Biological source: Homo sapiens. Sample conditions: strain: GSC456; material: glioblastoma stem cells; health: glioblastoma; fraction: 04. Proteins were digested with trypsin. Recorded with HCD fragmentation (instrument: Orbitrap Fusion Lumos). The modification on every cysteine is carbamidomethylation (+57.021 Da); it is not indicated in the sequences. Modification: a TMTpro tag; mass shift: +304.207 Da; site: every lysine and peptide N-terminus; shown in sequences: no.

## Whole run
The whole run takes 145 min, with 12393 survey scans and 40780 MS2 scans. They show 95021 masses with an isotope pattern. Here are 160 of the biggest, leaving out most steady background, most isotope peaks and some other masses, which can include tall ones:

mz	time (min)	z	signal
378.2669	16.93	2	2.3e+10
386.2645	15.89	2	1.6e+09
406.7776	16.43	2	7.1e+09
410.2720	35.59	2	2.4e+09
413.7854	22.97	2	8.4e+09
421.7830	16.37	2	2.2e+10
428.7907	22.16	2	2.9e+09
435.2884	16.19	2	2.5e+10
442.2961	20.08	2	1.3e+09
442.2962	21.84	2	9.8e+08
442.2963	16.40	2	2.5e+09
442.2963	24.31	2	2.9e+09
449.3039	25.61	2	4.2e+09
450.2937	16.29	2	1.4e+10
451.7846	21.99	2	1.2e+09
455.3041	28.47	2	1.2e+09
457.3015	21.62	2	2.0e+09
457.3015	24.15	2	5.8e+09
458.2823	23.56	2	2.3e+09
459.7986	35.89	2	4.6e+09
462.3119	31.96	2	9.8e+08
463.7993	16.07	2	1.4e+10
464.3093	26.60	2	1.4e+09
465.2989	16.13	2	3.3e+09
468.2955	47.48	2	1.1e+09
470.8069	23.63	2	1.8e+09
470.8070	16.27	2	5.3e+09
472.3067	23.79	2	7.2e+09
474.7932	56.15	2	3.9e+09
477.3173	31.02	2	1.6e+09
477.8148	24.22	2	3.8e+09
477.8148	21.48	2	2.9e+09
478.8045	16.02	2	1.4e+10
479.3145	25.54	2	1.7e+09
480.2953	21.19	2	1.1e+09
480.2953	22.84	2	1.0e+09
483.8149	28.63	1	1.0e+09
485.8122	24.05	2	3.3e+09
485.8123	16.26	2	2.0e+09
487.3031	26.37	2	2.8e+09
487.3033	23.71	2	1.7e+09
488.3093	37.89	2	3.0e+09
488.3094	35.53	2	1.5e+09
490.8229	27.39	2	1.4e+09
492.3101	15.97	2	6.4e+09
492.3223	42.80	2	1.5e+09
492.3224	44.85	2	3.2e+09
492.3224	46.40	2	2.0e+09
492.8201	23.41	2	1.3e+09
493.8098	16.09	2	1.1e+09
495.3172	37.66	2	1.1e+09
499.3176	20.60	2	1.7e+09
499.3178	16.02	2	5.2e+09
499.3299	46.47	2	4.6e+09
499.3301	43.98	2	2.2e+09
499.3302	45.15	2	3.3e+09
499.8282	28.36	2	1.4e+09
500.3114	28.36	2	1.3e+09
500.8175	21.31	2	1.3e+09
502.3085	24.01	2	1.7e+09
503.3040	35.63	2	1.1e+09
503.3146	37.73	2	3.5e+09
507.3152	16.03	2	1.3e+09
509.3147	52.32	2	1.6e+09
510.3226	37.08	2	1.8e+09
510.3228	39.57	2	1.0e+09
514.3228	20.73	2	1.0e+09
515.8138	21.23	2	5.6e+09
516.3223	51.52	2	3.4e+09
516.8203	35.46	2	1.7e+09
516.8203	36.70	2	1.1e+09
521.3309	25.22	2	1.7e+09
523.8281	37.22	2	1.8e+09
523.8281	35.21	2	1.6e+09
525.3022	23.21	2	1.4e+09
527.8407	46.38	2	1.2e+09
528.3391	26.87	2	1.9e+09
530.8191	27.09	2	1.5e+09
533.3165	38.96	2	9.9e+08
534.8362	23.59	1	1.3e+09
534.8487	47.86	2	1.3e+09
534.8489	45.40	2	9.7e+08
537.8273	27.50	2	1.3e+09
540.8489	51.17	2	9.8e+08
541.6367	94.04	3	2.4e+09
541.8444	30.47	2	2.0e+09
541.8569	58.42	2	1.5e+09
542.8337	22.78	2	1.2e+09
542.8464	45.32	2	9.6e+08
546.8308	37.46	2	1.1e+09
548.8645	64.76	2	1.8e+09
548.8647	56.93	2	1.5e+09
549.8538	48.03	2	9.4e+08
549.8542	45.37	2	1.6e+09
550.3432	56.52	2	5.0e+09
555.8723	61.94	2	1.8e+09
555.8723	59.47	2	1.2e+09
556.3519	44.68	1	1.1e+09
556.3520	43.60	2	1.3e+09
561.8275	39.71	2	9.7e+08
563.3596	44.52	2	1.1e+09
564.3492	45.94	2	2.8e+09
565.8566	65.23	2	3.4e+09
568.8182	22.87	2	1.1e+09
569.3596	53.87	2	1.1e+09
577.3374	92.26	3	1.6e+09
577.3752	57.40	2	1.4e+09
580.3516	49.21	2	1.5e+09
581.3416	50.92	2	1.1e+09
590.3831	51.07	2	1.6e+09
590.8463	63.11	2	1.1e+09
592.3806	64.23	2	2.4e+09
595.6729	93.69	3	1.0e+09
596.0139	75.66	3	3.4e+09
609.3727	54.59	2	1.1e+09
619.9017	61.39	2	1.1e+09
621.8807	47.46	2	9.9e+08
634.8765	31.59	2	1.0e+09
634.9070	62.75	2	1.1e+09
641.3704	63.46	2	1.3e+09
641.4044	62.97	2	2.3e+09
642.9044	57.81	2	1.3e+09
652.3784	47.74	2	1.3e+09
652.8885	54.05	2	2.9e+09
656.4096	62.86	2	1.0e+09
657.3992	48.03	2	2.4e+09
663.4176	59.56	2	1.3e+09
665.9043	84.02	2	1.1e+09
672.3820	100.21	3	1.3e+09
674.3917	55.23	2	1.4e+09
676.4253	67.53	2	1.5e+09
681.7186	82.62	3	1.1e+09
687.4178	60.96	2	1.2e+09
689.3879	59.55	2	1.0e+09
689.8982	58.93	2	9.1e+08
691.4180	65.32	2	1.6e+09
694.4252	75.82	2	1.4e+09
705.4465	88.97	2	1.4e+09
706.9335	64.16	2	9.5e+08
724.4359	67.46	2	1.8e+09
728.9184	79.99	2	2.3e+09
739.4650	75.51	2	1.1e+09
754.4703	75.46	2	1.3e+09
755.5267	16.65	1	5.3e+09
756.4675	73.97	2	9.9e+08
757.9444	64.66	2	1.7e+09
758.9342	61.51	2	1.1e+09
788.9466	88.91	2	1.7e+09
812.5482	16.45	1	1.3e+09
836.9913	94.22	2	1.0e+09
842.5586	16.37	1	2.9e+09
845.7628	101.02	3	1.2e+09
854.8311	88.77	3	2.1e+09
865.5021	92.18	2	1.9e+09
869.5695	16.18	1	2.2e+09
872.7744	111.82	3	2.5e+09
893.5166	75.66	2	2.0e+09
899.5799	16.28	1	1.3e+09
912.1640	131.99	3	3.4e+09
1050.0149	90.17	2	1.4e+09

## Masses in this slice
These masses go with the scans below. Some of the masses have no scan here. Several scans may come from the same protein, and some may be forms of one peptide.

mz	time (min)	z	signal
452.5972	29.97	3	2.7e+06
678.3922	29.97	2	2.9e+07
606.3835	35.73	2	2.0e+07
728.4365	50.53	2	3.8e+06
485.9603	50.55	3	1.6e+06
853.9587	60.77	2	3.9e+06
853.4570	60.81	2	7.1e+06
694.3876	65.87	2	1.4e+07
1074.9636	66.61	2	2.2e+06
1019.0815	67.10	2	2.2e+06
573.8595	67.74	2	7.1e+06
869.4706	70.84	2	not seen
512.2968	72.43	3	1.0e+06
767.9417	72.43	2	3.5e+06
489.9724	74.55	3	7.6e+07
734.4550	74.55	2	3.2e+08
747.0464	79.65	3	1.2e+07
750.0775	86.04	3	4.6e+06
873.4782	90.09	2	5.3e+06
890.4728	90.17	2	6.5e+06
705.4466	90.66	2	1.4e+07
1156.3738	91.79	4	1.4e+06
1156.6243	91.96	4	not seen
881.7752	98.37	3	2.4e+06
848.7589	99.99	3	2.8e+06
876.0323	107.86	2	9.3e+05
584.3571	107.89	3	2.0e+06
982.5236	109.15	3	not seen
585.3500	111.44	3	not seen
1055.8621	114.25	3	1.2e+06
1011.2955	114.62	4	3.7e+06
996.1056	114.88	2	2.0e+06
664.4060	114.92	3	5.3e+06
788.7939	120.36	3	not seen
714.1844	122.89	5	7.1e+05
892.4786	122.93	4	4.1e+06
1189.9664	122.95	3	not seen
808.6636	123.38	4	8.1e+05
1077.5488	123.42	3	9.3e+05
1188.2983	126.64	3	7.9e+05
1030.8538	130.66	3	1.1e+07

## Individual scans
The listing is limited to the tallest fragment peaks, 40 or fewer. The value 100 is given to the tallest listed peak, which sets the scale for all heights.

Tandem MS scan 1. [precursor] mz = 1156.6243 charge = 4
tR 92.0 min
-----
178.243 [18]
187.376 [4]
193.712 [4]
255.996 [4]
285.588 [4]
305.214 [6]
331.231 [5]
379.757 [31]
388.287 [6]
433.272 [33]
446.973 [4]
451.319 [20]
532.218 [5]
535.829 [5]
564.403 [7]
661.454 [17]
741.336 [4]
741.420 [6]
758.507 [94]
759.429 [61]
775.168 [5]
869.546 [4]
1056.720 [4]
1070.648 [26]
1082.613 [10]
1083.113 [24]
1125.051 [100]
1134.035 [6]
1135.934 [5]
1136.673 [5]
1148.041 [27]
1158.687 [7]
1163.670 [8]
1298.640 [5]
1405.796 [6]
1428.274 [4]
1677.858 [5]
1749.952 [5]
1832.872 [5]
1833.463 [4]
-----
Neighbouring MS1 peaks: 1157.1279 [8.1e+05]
Peptide call: QPTQPPPLPAAEAEKPESSVSSATGDGNLSPSQPPLK via the M+1 peak (0.85)
Fragment matches: 305.214 tag ion; 331.231 y3(2+); 379.757 y4(2+); 433.272 b1; 451.319 y1; 535.829 y7(2+); 564.403 y2; 661.454 y3; 741.420 b4-18; 758.507 y4; 759.429 b4; 869.546 y5-17; 1070.648 y7; 1082.613 b15(2+); 1083.113 b15(2+) 13C; 1163.670 b8

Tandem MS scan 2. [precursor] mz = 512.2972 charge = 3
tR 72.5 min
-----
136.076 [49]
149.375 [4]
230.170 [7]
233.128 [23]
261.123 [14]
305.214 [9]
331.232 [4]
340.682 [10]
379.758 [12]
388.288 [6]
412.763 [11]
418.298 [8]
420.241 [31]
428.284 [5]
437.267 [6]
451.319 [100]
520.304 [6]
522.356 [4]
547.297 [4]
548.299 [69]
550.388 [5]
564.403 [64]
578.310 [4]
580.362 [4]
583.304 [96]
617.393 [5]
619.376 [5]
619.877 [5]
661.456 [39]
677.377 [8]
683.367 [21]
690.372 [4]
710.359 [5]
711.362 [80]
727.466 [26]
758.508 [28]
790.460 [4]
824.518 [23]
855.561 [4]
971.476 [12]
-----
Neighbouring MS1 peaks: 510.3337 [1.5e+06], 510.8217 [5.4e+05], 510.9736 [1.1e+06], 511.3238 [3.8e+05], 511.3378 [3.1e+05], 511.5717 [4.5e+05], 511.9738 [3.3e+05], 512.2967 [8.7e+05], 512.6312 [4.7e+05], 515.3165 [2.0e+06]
Peptide call: DQYPYLK (0.99)
Fragment matches: 136.076 imm(Y); 233.128 int(YP-28); 261.123 int(YP); 305.214 tag ion; 412.763 y4(2+); 420.241 b1; 451.319 y1; 520.304 a2; 548.299 b2; 564.403 y2; 683.367 a3; 711.362 b3; 727.466 y3; 824.518 y4; 971.476 b5

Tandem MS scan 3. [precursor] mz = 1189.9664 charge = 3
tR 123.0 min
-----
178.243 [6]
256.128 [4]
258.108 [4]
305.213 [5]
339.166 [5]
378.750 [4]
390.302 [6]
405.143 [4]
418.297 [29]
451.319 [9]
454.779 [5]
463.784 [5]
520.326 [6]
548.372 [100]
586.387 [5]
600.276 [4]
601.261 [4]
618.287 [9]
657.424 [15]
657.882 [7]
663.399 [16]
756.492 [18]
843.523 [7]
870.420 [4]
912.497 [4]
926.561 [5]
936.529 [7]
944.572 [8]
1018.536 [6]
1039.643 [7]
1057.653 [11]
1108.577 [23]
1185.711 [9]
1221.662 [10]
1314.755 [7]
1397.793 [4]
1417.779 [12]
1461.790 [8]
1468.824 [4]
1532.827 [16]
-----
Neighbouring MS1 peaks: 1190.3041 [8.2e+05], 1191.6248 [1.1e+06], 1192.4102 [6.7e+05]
Peptide call: LPAAVSTLQEM(+15.99)APGTTFNPVIGDSSVDPK via the M+1 peak (0.95)
Fragment matches: 256.128 int(PGT); 258.108 int(QE); 305.213 tag ion; 390.302 a1; 405.143 int(QEM(+15.99)); 418.297 b1; 451.319 y1; 548.372 y2; 586.387 b3; 618.287 int(PGTTFN); 657.424 b4; 663.399 y3; 756.492 b5; 843.523 b6; 926.561 b7-18; 936.529 y6; 944.572 b7; 1039.643 b8-18; 1057.653 b8; 1108.577 y8; 1185.711 b9; 1221.662 y9; 1314.755 b10; 1397.793 b11-64; 1417.779 y11; 1461.790 b11; 1468.824 b12-64; 1532.827 b12

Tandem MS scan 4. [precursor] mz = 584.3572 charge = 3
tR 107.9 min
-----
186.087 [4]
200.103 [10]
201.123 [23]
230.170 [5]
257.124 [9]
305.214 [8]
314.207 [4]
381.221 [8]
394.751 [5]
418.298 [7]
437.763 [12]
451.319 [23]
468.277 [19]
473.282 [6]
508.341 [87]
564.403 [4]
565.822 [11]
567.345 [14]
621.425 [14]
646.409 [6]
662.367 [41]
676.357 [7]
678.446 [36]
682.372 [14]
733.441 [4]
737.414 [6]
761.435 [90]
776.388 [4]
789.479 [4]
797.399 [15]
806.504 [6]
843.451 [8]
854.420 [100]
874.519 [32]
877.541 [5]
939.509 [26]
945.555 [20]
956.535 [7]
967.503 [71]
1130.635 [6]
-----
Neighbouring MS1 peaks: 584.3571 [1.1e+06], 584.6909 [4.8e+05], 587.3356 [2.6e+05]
Peptide call: IEDVIAQGIGK (0.99)
Fragment matches: 186.087 int(QG); 200.103 int(AQ); 257.124 int(AQG); 305.214 tag ion; 418.298 b1; 451.319 y1; 508.341 y2; 621.425 y3; 662.367 b3; 678.446 y4; 733.441 a4; 761.435 b4; 789.479 y5-17; 806.504 y5; 874.519 b5; 877.541 y6; 945.555 b6; 1130.635 b8

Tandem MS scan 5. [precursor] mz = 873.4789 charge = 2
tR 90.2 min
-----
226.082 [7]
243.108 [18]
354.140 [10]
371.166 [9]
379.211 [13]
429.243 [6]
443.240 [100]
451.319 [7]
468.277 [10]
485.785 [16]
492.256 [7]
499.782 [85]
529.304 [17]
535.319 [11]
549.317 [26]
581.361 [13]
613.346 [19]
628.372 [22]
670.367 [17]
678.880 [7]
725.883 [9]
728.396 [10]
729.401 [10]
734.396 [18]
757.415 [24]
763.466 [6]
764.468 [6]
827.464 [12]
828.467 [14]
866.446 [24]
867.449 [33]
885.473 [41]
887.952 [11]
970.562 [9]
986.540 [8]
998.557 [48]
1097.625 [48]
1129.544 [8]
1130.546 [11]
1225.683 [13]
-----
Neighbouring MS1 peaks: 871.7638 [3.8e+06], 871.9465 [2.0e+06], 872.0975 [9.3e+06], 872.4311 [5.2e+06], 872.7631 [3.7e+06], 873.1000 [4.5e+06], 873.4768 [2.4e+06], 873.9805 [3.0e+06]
Peptide call: SHVEQLVQNQFI (0.99)
Fragment matches: 243.108 int(QN); 371.166 int(QNQ); 499.782 b6(2+); 529.304 b2; 549.317 b7(2+); 613.346 b8(2+); 628.372 b3; 670.367 b9(2+); 725.883 b10-17(2+); 734.396 b10(2+); 757.415 b4; 885.473 b5; 970.562 a6; 998.557 b6; 1097.625 b7; 1225.683 b8

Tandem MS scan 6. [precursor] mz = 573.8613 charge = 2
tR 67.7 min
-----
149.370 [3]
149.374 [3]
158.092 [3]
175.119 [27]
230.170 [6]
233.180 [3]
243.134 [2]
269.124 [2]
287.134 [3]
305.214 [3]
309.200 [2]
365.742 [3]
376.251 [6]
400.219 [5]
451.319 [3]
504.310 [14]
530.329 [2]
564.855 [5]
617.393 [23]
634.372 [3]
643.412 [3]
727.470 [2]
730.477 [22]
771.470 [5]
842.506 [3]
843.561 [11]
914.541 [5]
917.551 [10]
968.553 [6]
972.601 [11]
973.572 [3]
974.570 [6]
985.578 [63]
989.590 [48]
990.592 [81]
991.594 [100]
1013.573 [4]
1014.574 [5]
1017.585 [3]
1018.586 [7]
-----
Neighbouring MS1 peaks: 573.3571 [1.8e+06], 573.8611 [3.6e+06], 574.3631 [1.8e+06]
Peptide call: AQILLER (0.90); else AQLLLER (0.05)
Leucine and isoleucine cannot be told apart here.
Fragment matches, taking the likeliest candidate: 158.092 y1-17; 175.119 y1; 287.134 y2-17; 305.214 tag ion; 376.251 b1; 400.219 y3-17; 504.310 b2; 530.329 y4; 564.855 parent-18(2+); 617.393 b3; 643.412 y5; 730.477 b4; 771.470 y6; 843.561 b5; 972.601 b6

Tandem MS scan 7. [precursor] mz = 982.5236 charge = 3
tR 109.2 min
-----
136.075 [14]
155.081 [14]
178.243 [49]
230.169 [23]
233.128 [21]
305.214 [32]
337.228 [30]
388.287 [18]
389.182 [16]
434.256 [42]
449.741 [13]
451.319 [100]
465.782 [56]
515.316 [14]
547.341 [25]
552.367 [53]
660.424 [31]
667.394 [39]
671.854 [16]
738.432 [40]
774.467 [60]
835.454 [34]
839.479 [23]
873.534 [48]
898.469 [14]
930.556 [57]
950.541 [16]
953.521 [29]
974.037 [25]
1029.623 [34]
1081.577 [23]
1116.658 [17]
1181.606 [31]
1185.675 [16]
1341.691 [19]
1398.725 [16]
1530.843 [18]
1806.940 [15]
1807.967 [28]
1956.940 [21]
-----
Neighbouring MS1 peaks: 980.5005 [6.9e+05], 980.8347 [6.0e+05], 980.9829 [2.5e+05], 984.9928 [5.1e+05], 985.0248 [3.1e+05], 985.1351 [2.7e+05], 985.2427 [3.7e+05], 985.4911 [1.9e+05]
Peptide call: ELLNVGVSSLCAGPYQNTADTK (0.99)
Fragment matches: 136.075 imm(Y); 155.081 int(GP); 305.214 tag ion; 389.182 int(PYQ); 434.256 b1; 451.319 y1; 547.341 b2; 552.367 y2; 660.424 b3; 667.394 y3; 738.432 y4; 774.467 b4; 839.479 y5; 873.534 b5; 930.556 b6; 953.521 y6; 1029.623 b7; 1081.577 y7; 1116.658 b8; 1185.675 b9-18; 1341.691 y9; 1398.725 y10

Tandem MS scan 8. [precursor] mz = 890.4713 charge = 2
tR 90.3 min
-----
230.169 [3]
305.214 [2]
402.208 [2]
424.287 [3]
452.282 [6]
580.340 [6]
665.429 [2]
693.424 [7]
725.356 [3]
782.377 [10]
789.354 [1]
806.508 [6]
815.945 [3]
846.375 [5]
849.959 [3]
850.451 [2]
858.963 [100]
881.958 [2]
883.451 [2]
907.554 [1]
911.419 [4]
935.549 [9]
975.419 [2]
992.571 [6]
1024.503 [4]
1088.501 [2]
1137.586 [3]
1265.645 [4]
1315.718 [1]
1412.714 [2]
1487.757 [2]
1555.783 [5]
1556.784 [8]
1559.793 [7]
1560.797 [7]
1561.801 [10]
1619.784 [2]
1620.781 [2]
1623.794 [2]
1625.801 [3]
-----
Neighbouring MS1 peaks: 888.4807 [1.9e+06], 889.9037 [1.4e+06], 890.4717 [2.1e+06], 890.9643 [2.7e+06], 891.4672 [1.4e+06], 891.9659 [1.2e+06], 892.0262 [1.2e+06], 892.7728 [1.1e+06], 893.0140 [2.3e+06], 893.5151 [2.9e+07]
Peptide call: unassigned
Several fragments fit a peptide of similar m/z: FQLLEGPPESM(+15.99)GR [z=2] - 580.340 b2; 693.424 b3; 789.354 y7; 806.508 b4; 846.375 y8; 935.549 b5; 975.419 y9; 992.571 b6; 1088.501 y10; 1315.718 b9

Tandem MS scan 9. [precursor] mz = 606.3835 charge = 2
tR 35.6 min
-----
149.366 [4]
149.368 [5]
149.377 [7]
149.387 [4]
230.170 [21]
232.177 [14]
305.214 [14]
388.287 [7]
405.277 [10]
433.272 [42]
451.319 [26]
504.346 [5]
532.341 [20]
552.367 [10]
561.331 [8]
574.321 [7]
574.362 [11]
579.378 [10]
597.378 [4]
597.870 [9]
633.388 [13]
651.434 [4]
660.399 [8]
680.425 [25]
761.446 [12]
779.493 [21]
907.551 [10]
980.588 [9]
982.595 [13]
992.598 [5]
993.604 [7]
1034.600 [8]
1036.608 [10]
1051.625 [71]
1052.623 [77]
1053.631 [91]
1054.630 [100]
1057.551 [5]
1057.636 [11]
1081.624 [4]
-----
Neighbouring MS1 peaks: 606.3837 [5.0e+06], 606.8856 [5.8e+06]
Peptide call: GAVTGAK (0.85)
Fragment matches: 305.214 tag ion; 405.277 a2; 433.272 b2; 451.319 y1; 504.346 a3; 532.341 b3; 579.378 y3; 597.378 parent-18(2+); 597.870 parent-17(2+); 633.388 b4; 680.425 y4; 761.446 b6; 779.493 y5

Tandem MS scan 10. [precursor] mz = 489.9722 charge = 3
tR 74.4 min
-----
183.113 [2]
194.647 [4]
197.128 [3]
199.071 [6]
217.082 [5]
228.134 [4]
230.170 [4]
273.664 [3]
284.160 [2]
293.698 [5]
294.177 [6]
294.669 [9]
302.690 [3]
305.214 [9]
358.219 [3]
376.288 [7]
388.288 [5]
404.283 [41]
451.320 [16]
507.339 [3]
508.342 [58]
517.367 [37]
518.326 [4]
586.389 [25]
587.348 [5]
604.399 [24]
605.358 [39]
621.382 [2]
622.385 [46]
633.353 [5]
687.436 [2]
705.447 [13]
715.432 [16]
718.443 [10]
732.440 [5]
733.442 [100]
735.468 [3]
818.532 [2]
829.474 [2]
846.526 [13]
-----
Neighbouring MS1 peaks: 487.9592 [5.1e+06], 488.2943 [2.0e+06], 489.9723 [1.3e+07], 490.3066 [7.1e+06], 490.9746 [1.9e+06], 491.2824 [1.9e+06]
Peptide call: VISELNGK (0.99)
Fragment matches: 199.071 int(SE-18); 217.082 int(SE); 228.134 int(LN); 305.214 tag ion; 376.288 a1; 404.283 b1; 451.320 y1; 508.342 y2; 517.367 b2; 586.389 b3-18; 604.399 b3; 605.358 y3-17; 622.385 y3; 705.447 a4; 715.432 b4-18; 718.443 y4-17; 733.442 b4; 735.468 y4; 818.532 a5; 846.526 b5

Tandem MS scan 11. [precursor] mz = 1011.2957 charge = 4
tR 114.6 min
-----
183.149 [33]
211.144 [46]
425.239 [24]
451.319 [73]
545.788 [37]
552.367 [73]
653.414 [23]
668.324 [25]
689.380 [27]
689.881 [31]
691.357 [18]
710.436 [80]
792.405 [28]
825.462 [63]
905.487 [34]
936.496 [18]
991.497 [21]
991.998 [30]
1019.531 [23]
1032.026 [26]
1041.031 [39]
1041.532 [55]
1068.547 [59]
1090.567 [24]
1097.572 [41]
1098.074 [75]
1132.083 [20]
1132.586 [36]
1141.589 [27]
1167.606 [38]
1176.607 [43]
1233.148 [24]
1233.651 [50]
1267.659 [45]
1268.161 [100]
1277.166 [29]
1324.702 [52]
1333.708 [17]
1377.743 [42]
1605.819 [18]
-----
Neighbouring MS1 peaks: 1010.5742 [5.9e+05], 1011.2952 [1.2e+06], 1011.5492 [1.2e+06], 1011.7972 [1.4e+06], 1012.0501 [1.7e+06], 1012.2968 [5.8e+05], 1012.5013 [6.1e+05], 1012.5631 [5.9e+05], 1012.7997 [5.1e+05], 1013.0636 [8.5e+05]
Peptide call: EQETINASPIQQGGHSVISAISLPLVDQDGTTK (0.99)
Fragment matches: 183.149 int(PI-28); 211.144 int(PI); 425.239 int(PLVD); 451.319 y1; 552.367 y2; 653.414 y3; 668.324 int(PLVDQD); 689.380 y10(2+); 689.881 y10(2+) 13C; 691.357 b3; 710.436 y4; 792.405 b4; 825.462 y5; 905.487 b5; 936.496 y6-17; 991.497 b16(2+); 991.998 b16(2+) 13C; 1019.531 b6; 1032.026 b17-18(2+); 1041.031 b17(2+); 1041.532 b17(2+) 13C; 1068.547 y7; 1090.567 b7; 1097.572 b18(2+); 1098.074 b18(2+) 13C; 1132.083 b19-18(2+); 1132.586 b19-17(2+); 1167.606 y8; 1176.607 b20(2+); 1233.148 b21(2+); 1233.651 b21(2+) 13C; 1267.659 b22-18(2+); 1268.161 b22-17(2+); 1324.702 b23-17(2+); 1377.743 y10

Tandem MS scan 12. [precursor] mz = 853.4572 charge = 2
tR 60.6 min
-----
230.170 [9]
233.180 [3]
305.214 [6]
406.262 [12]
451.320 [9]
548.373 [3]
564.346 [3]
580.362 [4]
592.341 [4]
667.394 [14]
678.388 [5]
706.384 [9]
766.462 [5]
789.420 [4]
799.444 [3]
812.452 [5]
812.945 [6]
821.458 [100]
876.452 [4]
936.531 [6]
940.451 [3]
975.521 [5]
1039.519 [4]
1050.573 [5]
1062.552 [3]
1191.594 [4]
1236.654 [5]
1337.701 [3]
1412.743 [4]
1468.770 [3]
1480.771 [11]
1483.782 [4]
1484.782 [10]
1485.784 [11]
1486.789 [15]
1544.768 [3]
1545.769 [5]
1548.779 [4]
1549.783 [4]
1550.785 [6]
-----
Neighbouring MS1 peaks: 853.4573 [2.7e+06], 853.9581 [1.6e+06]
Peptide call: TWNM(+15.99)SVSEK (0.99)
Fragment matches: 305.214 tag ion; 406.262 b1; 451.320 y1; 564.346 a2; 580.362 y2; 592.341 b2; 667.394 y3; 678.388 a3; 706.384 b3; 766.462 y4; 789.420 b4-64; 821.458 parent-64(2+); 876.452 b5-64; 936.531 y6-64; 940.451 b5; 975.521 b6-64; 1039.519 b6; 1050.573 y7-64; 1062.552 b7-64; 1191.594 b8-64; 1236.654 y8-64

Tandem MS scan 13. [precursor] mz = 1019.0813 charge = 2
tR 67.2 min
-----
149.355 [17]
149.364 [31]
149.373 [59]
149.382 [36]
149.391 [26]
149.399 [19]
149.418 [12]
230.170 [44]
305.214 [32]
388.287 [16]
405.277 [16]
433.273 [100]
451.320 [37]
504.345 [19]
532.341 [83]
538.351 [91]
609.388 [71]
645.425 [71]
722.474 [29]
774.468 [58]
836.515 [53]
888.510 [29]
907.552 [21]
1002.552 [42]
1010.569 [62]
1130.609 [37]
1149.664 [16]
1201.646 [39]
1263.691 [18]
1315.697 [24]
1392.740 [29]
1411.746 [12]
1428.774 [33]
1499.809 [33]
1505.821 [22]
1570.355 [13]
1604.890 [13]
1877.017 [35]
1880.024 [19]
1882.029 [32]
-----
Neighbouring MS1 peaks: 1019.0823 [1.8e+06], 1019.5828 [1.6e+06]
Peptide call: QVLENNQANLASK (0.99)
Fragment matches: 305.214 tag ion; 405.277 a1; 433.273 b1; 451.320 y1; 504.345 a2; 532.341 b2; 538.351 y2; 609.388 y3; 645.425 b3; 722.474 y4; 774.468 b4; 836.515 y5; 888.510 b5; 907.552 y6; 1002.552 b6; 1010.569 parent-17(2+); 1130.609 b7; 1149.664 y8; 1201.646 b8; 1263.691 y9; 1315.697 b9; 1392.740 y10; 1411.746 b10-17; 1428.774 b10; 1499.809 b11; 1505.821 y11; 1604.890 y12

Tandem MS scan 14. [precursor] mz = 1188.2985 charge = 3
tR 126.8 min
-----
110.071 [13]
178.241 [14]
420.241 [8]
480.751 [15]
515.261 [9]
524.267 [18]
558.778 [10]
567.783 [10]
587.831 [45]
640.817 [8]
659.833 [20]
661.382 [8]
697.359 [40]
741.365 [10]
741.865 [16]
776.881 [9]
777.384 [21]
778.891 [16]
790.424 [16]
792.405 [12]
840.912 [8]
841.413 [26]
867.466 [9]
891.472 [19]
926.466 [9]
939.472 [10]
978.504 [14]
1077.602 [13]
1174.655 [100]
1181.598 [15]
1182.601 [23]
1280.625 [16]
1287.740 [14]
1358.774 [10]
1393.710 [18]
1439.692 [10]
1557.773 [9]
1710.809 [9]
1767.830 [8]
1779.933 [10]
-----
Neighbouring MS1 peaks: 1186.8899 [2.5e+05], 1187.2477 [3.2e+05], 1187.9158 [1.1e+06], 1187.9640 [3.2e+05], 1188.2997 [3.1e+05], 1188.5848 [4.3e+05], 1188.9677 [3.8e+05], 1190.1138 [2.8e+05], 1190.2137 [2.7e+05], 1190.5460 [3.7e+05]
Peptide call: EINETSSSQLYLLGSYNALPPLHEALLER via the M+1 peak (0.90)
Fragment matches: 110.071 imm(H); 587.831 y10(2+); 661.382 b3; 790.424 b4; 867.466 y7; 891.472 b5; 978.504 b6; 1077.602 y9; 1174.655 y10; 1280.625 b9; 1287.740 y11; 1358.774 y12; 1393.710 b10; 1779.933 y16

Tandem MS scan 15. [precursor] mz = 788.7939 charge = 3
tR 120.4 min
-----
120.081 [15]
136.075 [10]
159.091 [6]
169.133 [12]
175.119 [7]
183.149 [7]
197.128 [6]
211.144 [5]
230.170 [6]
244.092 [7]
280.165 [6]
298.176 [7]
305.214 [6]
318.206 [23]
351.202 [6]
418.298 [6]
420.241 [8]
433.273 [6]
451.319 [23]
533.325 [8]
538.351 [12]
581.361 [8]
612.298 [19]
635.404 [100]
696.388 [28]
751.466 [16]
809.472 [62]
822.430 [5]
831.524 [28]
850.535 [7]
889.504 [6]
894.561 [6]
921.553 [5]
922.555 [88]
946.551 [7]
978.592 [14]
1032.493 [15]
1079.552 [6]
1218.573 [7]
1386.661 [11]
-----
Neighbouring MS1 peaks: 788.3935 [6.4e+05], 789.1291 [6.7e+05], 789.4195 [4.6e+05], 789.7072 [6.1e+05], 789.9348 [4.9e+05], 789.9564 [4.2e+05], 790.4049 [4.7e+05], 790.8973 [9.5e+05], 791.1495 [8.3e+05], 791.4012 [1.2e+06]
Peptide call: DLYLIPLSAQDPVPSK (0.99)
Fragment matches: 136.075 imm(Y); 169.133 int(PV-28); 183.149 int(IP-28); 197.128 int(PV); 211.144 int(IP); 244.092 int(QD); 280.165 int(PLS-18); 298.176 int(PLS); 305.214 tag ion; 318.206 y3(2+); 420.241 b1; 451.319 y1; 533.325 b2; 538.351 y2; 612.298 int(PLSAQD); 635.404 y3; 696.388 b3; 809.472 b4; 831.524 y5; 894.561 a5; 922.555 b5; 946.551 y6

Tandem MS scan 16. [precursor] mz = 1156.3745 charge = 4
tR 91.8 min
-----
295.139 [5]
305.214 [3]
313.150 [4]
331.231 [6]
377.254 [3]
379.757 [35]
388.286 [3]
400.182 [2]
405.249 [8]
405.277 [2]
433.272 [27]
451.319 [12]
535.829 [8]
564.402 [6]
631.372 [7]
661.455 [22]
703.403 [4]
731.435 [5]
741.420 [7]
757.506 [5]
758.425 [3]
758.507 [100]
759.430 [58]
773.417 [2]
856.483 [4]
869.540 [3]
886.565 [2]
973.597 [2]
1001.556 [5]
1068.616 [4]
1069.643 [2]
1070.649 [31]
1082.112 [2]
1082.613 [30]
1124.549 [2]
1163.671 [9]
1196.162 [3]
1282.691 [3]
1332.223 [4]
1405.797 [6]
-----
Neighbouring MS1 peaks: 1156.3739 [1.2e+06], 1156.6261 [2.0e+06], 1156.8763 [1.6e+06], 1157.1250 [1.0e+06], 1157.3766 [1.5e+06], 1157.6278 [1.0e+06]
Peptide call: QPTQPPPLPAAEAEKPESSVSSATGDGNLSPSQPPLK (0.90)
Fragment matches: 295.139 int(PSQ-18); 305.214 tag ion; 313.150 int(PSQ); 331.231 y3(2+); 379.757 y4(2+); 400.182 int(DGNL); 405.249 int(PPPL); 405.277 a1; 433.272 b1; 451.319 y1; 535.829 y7(2+); 564.402 y2; 631.372 b3; 661.455 y3; 731.435 a4; 741.420 b4-18; 758.507 y4; 759.430 b4; 856.483 b5; 869.540 y5-17; 886.565 y5; 973.597 y6; 1070.649 y7; 1082.613 b15(2+); 1163.671 b8; 1282.691 b19(2+); 1332.223 b20(2+)

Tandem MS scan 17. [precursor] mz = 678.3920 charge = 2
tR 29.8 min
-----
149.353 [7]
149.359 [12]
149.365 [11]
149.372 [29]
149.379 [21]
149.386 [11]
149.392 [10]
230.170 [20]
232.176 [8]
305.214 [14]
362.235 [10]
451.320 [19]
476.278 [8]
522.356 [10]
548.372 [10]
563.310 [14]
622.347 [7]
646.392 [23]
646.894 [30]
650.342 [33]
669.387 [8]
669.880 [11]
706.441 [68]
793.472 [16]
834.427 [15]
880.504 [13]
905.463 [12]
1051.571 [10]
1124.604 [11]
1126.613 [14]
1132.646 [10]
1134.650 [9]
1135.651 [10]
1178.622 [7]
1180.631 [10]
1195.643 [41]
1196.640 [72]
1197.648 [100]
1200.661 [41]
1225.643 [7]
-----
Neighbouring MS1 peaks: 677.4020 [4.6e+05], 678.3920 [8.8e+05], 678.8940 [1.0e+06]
Peptide call: GNSSPSAK (0.99)
Fragment matches: 305.214 tag ion; 362.235 b1; 451.320 y1; 476.278 b2; 522.356 y2; 563.310 b3; 622.347 a4; 650.342 b4; 669.387 parent-18(2+); 669.880 parent-17(2+); 706.441 y4; 793.472 y5; 834.427 b6; 880.504 y6; 905.463 b7

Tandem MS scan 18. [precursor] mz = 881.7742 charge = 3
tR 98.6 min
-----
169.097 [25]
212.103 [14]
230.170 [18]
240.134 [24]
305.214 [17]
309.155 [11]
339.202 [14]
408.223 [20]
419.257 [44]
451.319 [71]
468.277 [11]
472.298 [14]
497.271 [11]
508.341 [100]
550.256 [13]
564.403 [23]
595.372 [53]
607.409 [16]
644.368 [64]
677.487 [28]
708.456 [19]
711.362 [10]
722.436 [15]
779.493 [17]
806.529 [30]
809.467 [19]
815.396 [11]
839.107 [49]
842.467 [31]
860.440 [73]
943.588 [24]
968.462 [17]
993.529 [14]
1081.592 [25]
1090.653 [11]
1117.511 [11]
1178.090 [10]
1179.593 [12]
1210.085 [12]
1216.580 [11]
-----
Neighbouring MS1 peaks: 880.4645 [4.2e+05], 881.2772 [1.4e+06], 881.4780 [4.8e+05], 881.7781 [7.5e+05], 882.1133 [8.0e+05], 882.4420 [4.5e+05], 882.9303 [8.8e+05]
Peptide call: YGGEGAESM(+15.99)M(+15.99)GFFHELLK (0.99)
Fragment matches: 305.214 tag ion; 451.319 y1; 468.277 b1; 472.298 y5(2+); 564.403 y2; 677.487 y3; 711.362 b4; 806.529 y4; 860.440 parent-64(3+); 943.588 y5; 968.462 b7; 1090.653 y6

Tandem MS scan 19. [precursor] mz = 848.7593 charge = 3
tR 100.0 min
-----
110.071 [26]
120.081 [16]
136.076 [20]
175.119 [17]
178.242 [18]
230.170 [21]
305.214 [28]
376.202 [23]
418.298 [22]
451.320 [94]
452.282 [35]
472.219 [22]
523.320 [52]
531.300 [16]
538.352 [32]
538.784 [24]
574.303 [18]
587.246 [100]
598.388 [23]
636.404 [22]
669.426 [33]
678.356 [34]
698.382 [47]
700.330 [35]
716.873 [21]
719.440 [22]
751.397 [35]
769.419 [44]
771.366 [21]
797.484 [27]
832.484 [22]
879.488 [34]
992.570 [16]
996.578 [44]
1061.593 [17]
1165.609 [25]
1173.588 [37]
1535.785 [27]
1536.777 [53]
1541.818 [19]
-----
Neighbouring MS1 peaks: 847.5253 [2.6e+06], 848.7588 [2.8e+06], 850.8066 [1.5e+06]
Peptide call: LGEM(+15.99)IETAYGENFACSK (0.90)
Fragment matches: 120.081 imm(F); 136.076 imm(Y); 305.214 tag ion; 418.298 b1; 451.320 y1; 538.352 y2; 698.382 y3; 751.397 b4; 769.419 y4; 1165.609 b8

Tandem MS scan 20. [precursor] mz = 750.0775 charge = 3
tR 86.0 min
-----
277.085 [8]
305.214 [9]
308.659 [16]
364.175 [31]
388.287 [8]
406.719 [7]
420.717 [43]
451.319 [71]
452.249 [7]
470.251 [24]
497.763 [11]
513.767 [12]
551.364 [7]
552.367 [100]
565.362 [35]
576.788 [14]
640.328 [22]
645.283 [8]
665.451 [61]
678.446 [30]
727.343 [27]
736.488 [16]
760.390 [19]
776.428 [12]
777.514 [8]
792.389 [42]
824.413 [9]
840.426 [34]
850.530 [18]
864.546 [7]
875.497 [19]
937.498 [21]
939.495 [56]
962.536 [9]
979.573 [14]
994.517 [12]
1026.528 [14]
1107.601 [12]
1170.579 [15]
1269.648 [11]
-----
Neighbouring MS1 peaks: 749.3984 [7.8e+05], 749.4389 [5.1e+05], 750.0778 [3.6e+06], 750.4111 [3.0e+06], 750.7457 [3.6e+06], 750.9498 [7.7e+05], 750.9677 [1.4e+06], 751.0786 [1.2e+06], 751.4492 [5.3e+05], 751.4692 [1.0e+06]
Peptide call: M(+15.99)M(+15.99)QLVSSGVENALTK (0.99)
Fragment matches: 305.214 tag ion; 451.319 y1; 452.249 b1; 552.367 y2; 665.451 y3; 727.343 b3; 736.488 y4; 776.428 b4-64; 840.426 b4; 850.530 y5; 875.497 b5-64; 939.495 b5; 979.573 y6; 1026.528 b6; 1170.579 b8; 1269.648 b9

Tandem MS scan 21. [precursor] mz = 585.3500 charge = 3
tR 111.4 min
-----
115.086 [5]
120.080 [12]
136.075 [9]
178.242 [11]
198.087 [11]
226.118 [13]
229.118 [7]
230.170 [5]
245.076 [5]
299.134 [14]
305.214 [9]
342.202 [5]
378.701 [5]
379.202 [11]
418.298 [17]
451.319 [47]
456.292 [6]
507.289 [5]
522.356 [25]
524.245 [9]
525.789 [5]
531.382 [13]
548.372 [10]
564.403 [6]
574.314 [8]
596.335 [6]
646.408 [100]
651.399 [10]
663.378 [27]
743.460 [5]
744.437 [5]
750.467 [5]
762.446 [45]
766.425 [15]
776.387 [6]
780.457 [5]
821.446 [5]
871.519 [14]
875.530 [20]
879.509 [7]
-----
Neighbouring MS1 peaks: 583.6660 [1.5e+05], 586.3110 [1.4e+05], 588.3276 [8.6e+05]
Peptide call: W(+15.99)VGVILDEAK (0.90)
Fragment matches: 305.214 tag ion; 342.202 int(ILD); 451.319 y1; 507.289 b1; 522.356 y2; 651.399 y3; 663.378 b3; 744.437 b4-18; 762.446 b4; 766.425 y4; 875.530 b5; 879.509 y5

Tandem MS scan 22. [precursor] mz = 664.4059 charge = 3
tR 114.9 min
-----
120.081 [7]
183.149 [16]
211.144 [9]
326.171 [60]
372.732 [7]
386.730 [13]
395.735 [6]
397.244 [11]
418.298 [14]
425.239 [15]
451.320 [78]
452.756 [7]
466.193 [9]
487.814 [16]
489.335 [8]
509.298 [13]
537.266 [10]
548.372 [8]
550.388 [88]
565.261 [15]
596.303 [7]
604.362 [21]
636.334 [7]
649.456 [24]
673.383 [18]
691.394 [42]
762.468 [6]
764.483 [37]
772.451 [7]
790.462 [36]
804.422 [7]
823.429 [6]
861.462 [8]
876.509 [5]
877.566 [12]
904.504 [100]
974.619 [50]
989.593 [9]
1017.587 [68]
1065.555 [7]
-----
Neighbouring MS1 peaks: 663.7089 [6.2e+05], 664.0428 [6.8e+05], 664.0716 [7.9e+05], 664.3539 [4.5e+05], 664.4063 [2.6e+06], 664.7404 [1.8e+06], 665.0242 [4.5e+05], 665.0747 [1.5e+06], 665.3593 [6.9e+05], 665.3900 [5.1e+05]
Peptide call: IADSVNLPLDVVK (0.99)
Fragment matches: 183.149 int(LP-28); 211.144 int(LP); 326.171 int(PLD); 418.298 b1; 425.239 int(PLDV); 451.320 y1; 487.814 y6(2+); 489.335 b2; 550.388 y2; 604.362 b3; 649.456 y3; 673.383 b4-18; 691.394 b4; 762.468 a5; 764.483 y4; 772.451 b5-18; 790.462 b5; 876.509 a6; 877.566 y5; 904.504 b6; 974.619 y6; 989.593 a7; 1017.587 b7

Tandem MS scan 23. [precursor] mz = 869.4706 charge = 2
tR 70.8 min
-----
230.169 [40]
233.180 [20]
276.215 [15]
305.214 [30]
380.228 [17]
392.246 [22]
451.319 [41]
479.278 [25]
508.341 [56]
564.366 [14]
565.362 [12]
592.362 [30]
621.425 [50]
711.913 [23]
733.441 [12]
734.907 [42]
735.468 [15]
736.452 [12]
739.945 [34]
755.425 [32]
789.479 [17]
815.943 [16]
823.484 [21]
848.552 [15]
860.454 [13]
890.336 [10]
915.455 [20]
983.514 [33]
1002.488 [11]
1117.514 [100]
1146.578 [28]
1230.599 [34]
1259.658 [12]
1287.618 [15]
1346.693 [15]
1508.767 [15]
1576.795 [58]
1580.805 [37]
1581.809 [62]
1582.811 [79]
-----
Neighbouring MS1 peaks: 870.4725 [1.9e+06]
Peptide call: SSLYCSDIGK (0.99)
Fragment matches: 305.214 tag ion; 392.246 b1; 451.319 y1; 479.278 b2; 508.341 y2; 564.366 a3; 592.362 b3; 621.425 y3; 736.452 y4; 755.425 b4; 823.484 y5; 915.455 b5; 983.514 y6; 1002.488 b6; 1117.514 b7; 1146.578 y7; 1230.599 b8; 1259.658 y8; 1287.618 b9; 1346.693 y9

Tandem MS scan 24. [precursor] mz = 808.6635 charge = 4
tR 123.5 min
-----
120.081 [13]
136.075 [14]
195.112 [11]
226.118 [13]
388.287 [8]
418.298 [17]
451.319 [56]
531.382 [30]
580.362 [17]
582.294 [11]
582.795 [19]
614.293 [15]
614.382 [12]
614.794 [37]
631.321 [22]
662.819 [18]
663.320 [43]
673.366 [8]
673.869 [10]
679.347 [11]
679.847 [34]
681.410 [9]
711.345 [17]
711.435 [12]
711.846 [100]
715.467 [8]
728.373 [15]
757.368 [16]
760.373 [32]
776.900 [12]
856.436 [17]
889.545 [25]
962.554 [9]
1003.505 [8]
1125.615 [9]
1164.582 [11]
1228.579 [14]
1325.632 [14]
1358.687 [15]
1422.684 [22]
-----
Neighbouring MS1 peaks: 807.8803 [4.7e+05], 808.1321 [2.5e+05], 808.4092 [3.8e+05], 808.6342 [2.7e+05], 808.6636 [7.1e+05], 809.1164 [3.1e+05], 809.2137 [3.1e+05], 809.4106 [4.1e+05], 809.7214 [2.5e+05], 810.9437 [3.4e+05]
Peptide call: LLPFNPQLFQNNCGETEQDTEK via the M+1 peak (0.90)
Fragment matches: 120.081 imm(F); 418.298 b1; 451.319 y1; 531.382 b2; 580.362 y2; 681.410 y3; 728.373 int(PQLFQN); 889.545 b5; 1228.579 y18(2+)

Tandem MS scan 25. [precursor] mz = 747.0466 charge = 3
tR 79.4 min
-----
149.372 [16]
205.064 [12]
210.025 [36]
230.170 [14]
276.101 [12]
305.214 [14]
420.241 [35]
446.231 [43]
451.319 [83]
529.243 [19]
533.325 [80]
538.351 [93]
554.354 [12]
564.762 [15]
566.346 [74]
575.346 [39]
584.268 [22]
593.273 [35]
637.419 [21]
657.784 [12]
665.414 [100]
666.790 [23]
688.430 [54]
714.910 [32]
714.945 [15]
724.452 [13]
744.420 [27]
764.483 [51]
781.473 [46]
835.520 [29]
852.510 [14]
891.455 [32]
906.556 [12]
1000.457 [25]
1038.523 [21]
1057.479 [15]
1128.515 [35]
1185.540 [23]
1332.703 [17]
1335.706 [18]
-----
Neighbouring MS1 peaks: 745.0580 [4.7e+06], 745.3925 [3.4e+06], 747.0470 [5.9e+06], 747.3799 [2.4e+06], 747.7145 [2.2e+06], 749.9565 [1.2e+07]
Peptide call: DIPNM(+15.99)FM(+15.99)DSAGSVSK (0.99)
Fragment matches: 305.214 tag ion; 420.241 b1; 451.319 y1; 533.325 b2; 538.351 y2; 637.419 y3; 724.452 y4; 744.420 b4; 781.473 y5; 852.510 y6; 891.455 b5; 1038.523 b6

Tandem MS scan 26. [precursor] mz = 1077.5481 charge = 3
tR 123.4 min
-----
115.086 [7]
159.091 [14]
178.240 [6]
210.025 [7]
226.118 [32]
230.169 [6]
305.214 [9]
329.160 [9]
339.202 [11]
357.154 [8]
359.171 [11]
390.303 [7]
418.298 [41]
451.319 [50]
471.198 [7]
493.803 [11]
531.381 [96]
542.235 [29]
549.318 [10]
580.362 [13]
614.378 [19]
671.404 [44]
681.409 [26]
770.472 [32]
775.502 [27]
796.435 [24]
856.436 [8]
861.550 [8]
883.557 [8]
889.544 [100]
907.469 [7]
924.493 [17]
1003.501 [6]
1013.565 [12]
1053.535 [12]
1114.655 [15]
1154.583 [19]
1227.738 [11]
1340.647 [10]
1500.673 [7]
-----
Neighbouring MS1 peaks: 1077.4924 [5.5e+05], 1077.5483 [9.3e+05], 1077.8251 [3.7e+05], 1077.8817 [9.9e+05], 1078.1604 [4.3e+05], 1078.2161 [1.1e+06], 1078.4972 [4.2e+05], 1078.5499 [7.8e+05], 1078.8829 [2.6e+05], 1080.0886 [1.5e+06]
Peptide call: LLPFNPQLFQNNCGETEQDTEK (0.99)
Fragment matches: 226.118 int(PQ); 305.214 tag ion; 339.202 int(PQL); 357.154 int(QNN); 359.171 int(PFN); 390.303 a1; 418.298 b1; 451.319 y1; 531.381 b2; 580.362 y2; 681.409 y3; 775.502 b4; 796.435 y4; 861.550 a5; 889.544 b5; 907.469 y5-17; 924.493 y5; 1053.535 y6; 1114.655 b7; 1154.583 y7; 1227.738 b8; 1340.647 y9; 1500.673 y10

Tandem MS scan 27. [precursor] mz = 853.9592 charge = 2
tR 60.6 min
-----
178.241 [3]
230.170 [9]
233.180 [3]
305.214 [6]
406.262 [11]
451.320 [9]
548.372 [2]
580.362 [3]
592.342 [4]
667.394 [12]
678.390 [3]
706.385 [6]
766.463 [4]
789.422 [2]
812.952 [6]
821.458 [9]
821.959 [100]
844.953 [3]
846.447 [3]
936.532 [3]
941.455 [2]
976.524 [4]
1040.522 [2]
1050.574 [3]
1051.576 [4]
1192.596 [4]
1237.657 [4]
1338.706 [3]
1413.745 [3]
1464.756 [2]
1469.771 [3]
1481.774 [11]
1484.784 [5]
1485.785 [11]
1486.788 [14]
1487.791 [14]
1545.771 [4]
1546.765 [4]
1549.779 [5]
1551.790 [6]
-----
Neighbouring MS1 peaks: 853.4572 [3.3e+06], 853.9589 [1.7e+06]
Peptide call: TWNM(+15.99)SVSEK via the M+1 peak (0.99)
Fragment matches: 305.214 tag ion; 406.262 b1; 451.320 y1; 580.362 y2; 592.342 b2; 667.394 y3; 678.390 a3; 706.385 b3; 766.463 y4; 789.422 b4-64; 821.458 parent-64(2+); 821.959 parent-64(2+) 13C; 936.532 y6-64; 1050.574 y7-64; 1051.576 y7-64 13C

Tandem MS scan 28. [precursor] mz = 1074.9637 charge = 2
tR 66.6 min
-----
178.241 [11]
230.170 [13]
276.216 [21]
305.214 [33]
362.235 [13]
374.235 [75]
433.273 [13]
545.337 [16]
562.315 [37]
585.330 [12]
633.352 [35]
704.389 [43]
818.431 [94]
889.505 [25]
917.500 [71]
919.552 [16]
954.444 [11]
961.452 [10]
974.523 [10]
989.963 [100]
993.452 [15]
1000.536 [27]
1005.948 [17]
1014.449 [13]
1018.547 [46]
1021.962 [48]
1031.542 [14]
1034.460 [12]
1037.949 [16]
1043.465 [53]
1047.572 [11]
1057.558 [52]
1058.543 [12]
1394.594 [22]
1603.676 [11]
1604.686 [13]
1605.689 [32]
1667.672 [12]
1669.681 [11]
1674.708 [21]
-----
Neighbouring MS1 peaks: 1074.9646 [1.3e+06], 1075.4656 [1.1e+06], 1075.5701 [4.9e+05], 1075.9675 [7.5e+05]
Peptide call: no peptide assigned

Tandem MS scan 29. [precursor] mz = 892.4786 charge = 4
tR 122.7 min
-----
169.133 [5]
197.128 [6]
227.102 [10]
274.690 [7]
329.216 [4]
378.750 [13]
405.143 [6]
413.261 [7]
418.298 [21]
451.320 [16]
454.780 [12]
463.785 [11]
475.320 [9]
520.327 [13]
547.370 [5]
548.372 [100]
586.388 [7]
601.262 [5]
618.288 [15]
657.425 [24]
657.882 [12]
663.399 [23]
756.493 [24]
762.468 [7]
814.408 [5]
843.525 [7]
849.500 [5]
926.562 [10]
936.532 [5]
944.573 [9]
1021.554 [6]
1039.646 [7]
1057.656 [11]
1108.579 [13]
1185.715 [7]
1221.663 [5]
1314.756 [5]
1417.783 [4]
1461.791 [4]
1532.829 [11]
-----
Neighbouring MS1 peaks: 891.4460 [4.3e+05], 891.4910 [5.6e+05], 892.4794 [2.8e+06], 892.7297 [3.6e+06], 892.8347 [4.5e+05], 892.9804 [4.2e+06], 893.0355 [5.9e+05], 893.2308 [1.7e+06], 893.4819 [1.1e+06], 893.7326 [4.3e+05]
Peptide call: LPAAVSTLQEM(+15.99)APGTTFNPVIGDSSVDPK (0.99)
Fragment matches: 169.133 int(PV-28); 197.128 int(PV); 274.690 y2(2+); 405.143 int(QEM(+15.99)); 418.298 b1; 451.320 y1; 548.372 y2; 586.388 b3; 618.288 int(PGTTFN); 657.425 b4; 663.399 y3; 756.493 b5; 762.468 y4; 843.525 b6; 849.500 y5; 926.562 b7-18; 936.532 y6; 944.573 b7; 1039.646 b8-18; 1057.656 b8; 1108.579 y8; 1185.715 b9; 1221.663 y9; 1314.756 b10; 1417.783 y11; 1461.791 b11; 1532.829 b12

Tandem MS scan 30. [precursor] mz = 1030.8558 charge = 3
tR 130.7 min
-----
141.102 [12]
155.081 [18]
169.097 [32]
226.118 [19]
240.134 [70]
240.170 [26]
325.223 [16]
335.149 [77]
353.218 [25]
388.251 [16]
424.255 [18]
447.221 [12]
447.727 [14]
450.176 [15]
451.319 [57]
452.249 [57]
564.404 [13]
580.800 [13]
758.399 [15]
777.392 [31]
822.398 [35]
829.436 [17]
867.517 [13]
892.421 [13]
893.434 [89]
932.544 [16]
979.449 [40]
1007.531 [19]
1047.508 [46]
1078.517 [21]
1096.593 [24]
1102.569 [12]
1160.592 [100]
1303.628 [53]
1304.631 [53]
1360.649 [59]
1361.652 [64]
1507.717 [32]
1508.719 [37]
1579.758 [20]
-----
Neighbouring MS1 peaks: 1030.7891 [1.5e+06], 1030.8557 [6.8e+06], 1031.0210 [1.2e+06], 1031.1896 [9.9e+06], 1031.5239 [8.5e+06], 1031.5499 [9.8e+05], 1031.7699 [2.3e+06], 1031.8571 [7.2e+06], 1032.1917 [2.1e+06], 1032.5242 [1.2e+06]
Peptide call: M(+15.99)PGTDAPGIPAALAFGPQVSDTLLDCR (0.99)
Fragment matches: 141.102 int(AP-28); 155.081 int(PG); 169.097 int(AP); 226.118 int(PQ); 240.134 int(PAA); 335.149 y2; 353.218 int(IPAA); 424.255 a1; 450.176 y3; 452.249 b1; 758.399 b5-64; 777.392 y6; 822.398 b5; 829.436 b6-64; 892.421 y7; 893.434 b6; 979.449 y8; 1047.508 b8; 1078.517 y9; 1096.593 b9-64; 1160.592 b9; 1303.628 y11; 1304.631 y11 13C; 1360.649 y12; 1361.652 y12 13C; 1507.717 y13; 1508.719 y13 13C

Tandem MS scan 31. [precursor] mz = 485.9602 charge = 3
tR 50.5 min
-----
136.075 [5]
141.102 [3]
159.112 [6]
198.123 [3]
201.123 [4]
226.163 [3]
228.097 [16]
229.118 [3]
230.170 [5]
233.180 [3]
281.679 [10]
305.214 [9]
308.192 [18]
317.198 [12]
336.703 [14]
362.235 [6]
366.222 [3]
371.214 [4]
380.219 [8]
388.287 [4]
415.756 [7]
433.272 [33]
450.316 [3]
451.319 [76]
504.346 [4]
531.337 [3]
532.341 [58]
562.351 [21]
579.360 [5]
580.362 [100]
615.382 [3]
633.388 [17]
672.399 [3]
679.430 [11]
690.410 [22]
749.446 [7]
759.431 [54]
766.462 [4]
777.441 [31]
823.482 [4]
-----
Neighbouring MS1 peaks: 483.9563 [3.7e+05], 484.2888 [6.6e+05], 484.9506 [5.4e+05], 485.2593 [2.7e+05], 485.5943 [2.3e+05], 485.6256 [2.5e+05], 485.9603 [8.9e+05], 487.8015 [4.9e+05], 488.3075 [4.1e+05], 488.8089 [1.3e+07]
Peptide call: GAVTGSVEK (0.99)
Fragment matches: 201.123 int(VT); 226.163 y1(2+); 229.118 int(VE); 281.679 y2-18(2+); 305.214 tag ion; 362.235 b1; 433.272 b2; 451.319 y1; 504.346 a3; 532.341 b3; 562.351 y2-18; 580.362 y2; 615.382 b4-18; 633.388 b4; 672.399 b5-18; 679.430 y3; 690.410 b5; 749.446 a6; 759.431 b6-18; 766.462 y4; 777.441 b6; 823.482 y5

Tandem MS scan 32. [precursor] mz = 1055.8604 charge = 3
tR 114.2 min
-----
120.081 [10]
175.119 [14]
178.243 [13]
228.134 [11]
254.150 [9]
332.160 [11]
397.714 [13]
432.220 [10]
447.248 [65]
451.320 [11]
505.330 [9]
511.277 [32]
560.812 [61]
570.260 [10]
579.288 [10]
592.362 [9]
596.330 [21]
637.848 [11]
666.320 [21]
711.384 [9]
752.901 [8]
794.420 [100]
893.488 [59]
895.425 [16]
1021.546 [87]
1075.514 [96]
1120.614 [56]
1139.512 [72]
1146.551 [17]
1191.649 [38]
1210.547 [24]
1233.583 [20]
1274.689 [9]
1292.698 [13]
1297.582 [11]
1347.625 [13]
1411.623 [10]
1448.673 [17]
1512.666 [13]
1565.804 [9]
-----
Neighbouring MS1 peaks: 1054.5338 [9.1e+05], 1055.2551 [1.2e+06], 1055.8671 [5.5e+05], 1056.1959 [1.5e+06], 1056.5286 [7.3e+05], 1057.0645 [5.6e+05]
Peptide call: SLSSDVQVATFTLTNSAPM(+15.99)TQSFQER (0.95)
Fragment matches: 120.081 imm(F); 175.119 y1; 228.134 int(VQ); 432.220 y3; 505.330 b2; 570.260 y9(2+); 579.288 y4; 592.362 b3; 666.320 y5; 794.420 b5; 893.488 b6; 895.425 y7; 1021.546 b7; 1075.514 y9-64; 1120.614 b8; 1139.512 y9; 1146.551 y10-64; 1191.649 b9; 1210.547 y10; 1233.583 y11-64; 1274.689 b10-18; 1292.698 b10; 1297.582 y11; 1347.625 y12-64; 1411.623 y12; 1448.673 y13-64; 1512.666 y13

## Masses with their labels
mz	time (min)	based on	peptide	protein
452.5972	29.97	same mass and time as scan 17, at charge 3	GNSSPSAK	RPLP2
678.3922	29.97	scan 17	GNSSPSAK	RPLP2
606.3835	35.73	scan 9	GAVTGAK	PLIN2
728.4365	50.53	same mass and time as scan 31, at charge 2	GAVTGSVEK	PLIN2
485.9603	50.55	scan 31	GAVTGSVEK	PLIN2
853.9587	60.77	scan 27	TWNM(+15.99)SVSEK via the M+1 peak	THNSL1
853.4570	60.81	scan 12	TWNM(+15.99)SVSEK	THNSL1
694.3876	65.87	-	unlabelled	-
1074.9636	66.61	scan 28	unlabelled	-
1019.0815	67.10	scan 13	QVLENNQANLASK	ZEB1
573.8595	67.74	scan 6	AQILLER	THNSL1 (or a close relative)
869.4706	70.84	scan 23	SSLYCSDIGK	DHTKD1
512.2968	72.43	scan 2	DQYPYLK	PLIN2
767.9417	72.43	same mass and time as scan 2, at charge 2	DQYPYLK	PLIN2
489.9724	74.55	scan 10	VISELNGK	RPLP2
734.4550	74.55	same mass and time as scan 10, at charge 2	VISELNGK	RPLP2
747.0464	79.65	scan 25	DIPNM(+15.99)FM(+15.99)DSAGSVSK	ERLIN2
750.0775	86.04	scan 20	M(+15.99)M(+15.99)QLVSSGVENALTK	PLIN2
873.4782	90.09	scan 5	SHVEQLVQNQFI	THNSL1
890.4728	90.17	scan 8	unlabelled	-
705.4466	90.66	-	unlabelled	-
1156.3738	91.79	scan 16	QPTQPPPLPAAEAEKPESSVSSATGDGNLSPSQPPLK	ZEB1
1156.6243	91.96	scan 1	QPTQPPPLPAAEAEKPESSVSSATGDGNLSPSQPPLK via the M+1 peak	ZEB1
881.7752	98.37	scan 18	YGGEGAESM(+15.99)M(+15.99)GFFHELLK	DHTKD1
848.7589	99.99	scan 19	LGEM(+15.99)IETAYGENFACSK	THNSL1
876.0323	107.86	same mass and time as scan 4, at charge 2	IEDVIAQGIGK	RPLP2
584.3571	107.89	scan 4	IEDVIAQGIGK	RPLP2
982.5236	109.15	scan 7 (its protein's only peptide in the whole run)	ELLNVGVSSLCAGPYQNTADTK	TASOR2 (rests on one peptide)
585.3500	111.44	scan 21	W(+15.99)VGVILDEAK	DCTN1
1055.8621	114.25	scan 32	SLSSDVQVATFTLTNSAPM(+15.99)TQSFQER	ENDOD1
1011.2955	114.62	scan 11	EQETINASPIQQGGHSVISAISLPLVDQDGTTK	ZEB1
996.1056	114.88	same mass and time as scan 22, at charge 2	IADSVNLPLDVVK	ZEB1
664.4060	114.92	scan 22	IADSVNLPLDVVK	ZEB1
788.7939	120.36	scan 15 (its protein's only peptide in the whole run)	DLYLIPLSAQDPVPSK	DIDO1 (rests on one peptide)
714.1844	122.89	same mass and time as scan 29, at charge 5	LPAAVSTLQEM(+15.99)APGTTFNPVIGDSSVDPK	DHTKD1
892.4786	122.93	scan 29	LPAAVSTLQEM(+15.99)APGTTFNPVIGDSSVDPK	DHTKD1
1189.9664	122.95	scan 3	LPAAVSTLQEM(+15.99)APGTTFNPVIGDSSVDPK via the M+1 peak	DHTKD1
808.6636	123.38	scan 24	LLPFNPQLFQNNCGETEQDTEK via the M+1 peak	ENDOD1
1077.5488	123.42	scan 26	LLPFNPQLFQNNCGETEQDTEK	ENDOD1
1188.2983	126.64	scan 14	EINETSSSQLYLLGSYNALPPLHEALLER via the M+1 peak	THNSL1
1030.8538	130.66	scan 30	M(+15.99)PGTDAPGIPAALAFGPQVSDTLLDCR	DCTN1

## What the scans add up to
- Scans 1, 11, 13, 16 and 22: 4 peptides of Zinc finger E-box-binding homeobox 1 (ZEB1, P37275). These scans cover residues 427-472, 554-590 and 614-626 of its 1124 residues.
- Scans 2, 9, 20 and 31: 4 peptides of Perilipin-2 (PLIN2, Q99541). These scans cover residues 38-44, 110-116, 143-151 and 168-182 of its 437 residues.
- Scans 3, 18, 23 and 29: 3 peptides of 2-oxoadipate dehydrogenase complex component E1 (DHTKD1, Q96HY7). These scans cover residues 190-207, 379-388 and 772-800 of its 919 residues.
- Scans 4, 10 and 17: 3 peptides of Large ribosomal subunit protein P2 (RPLP2, P05387). These scans cover residues 14-21, 42-49 and 51-61 of its 115 residues.
- Scans 5, 6, 12, 14, 19 and 27: 5 peptides of Threonine synthase-like 1 (THNSL1, Q8IYQ7). These scans cover residues 94-102, 292-298, 310-326, 683-711 and 732-743 of its 743 residues. 1 of the peptides could also come from a close relative.
- Scans 21 and 30: 2 peptides of Dynactin subunit 1 (DCTN1, Q14203). These scans cover residues 57-66 and 805-831 of its 1278 residues.
- Scans 24, 26 and 32: 2 peptides of Endonuclease domain-containing 1 protein (ENDOD1, O94919). These scans cover residues 148-173 and 257-278 of its 500 residues.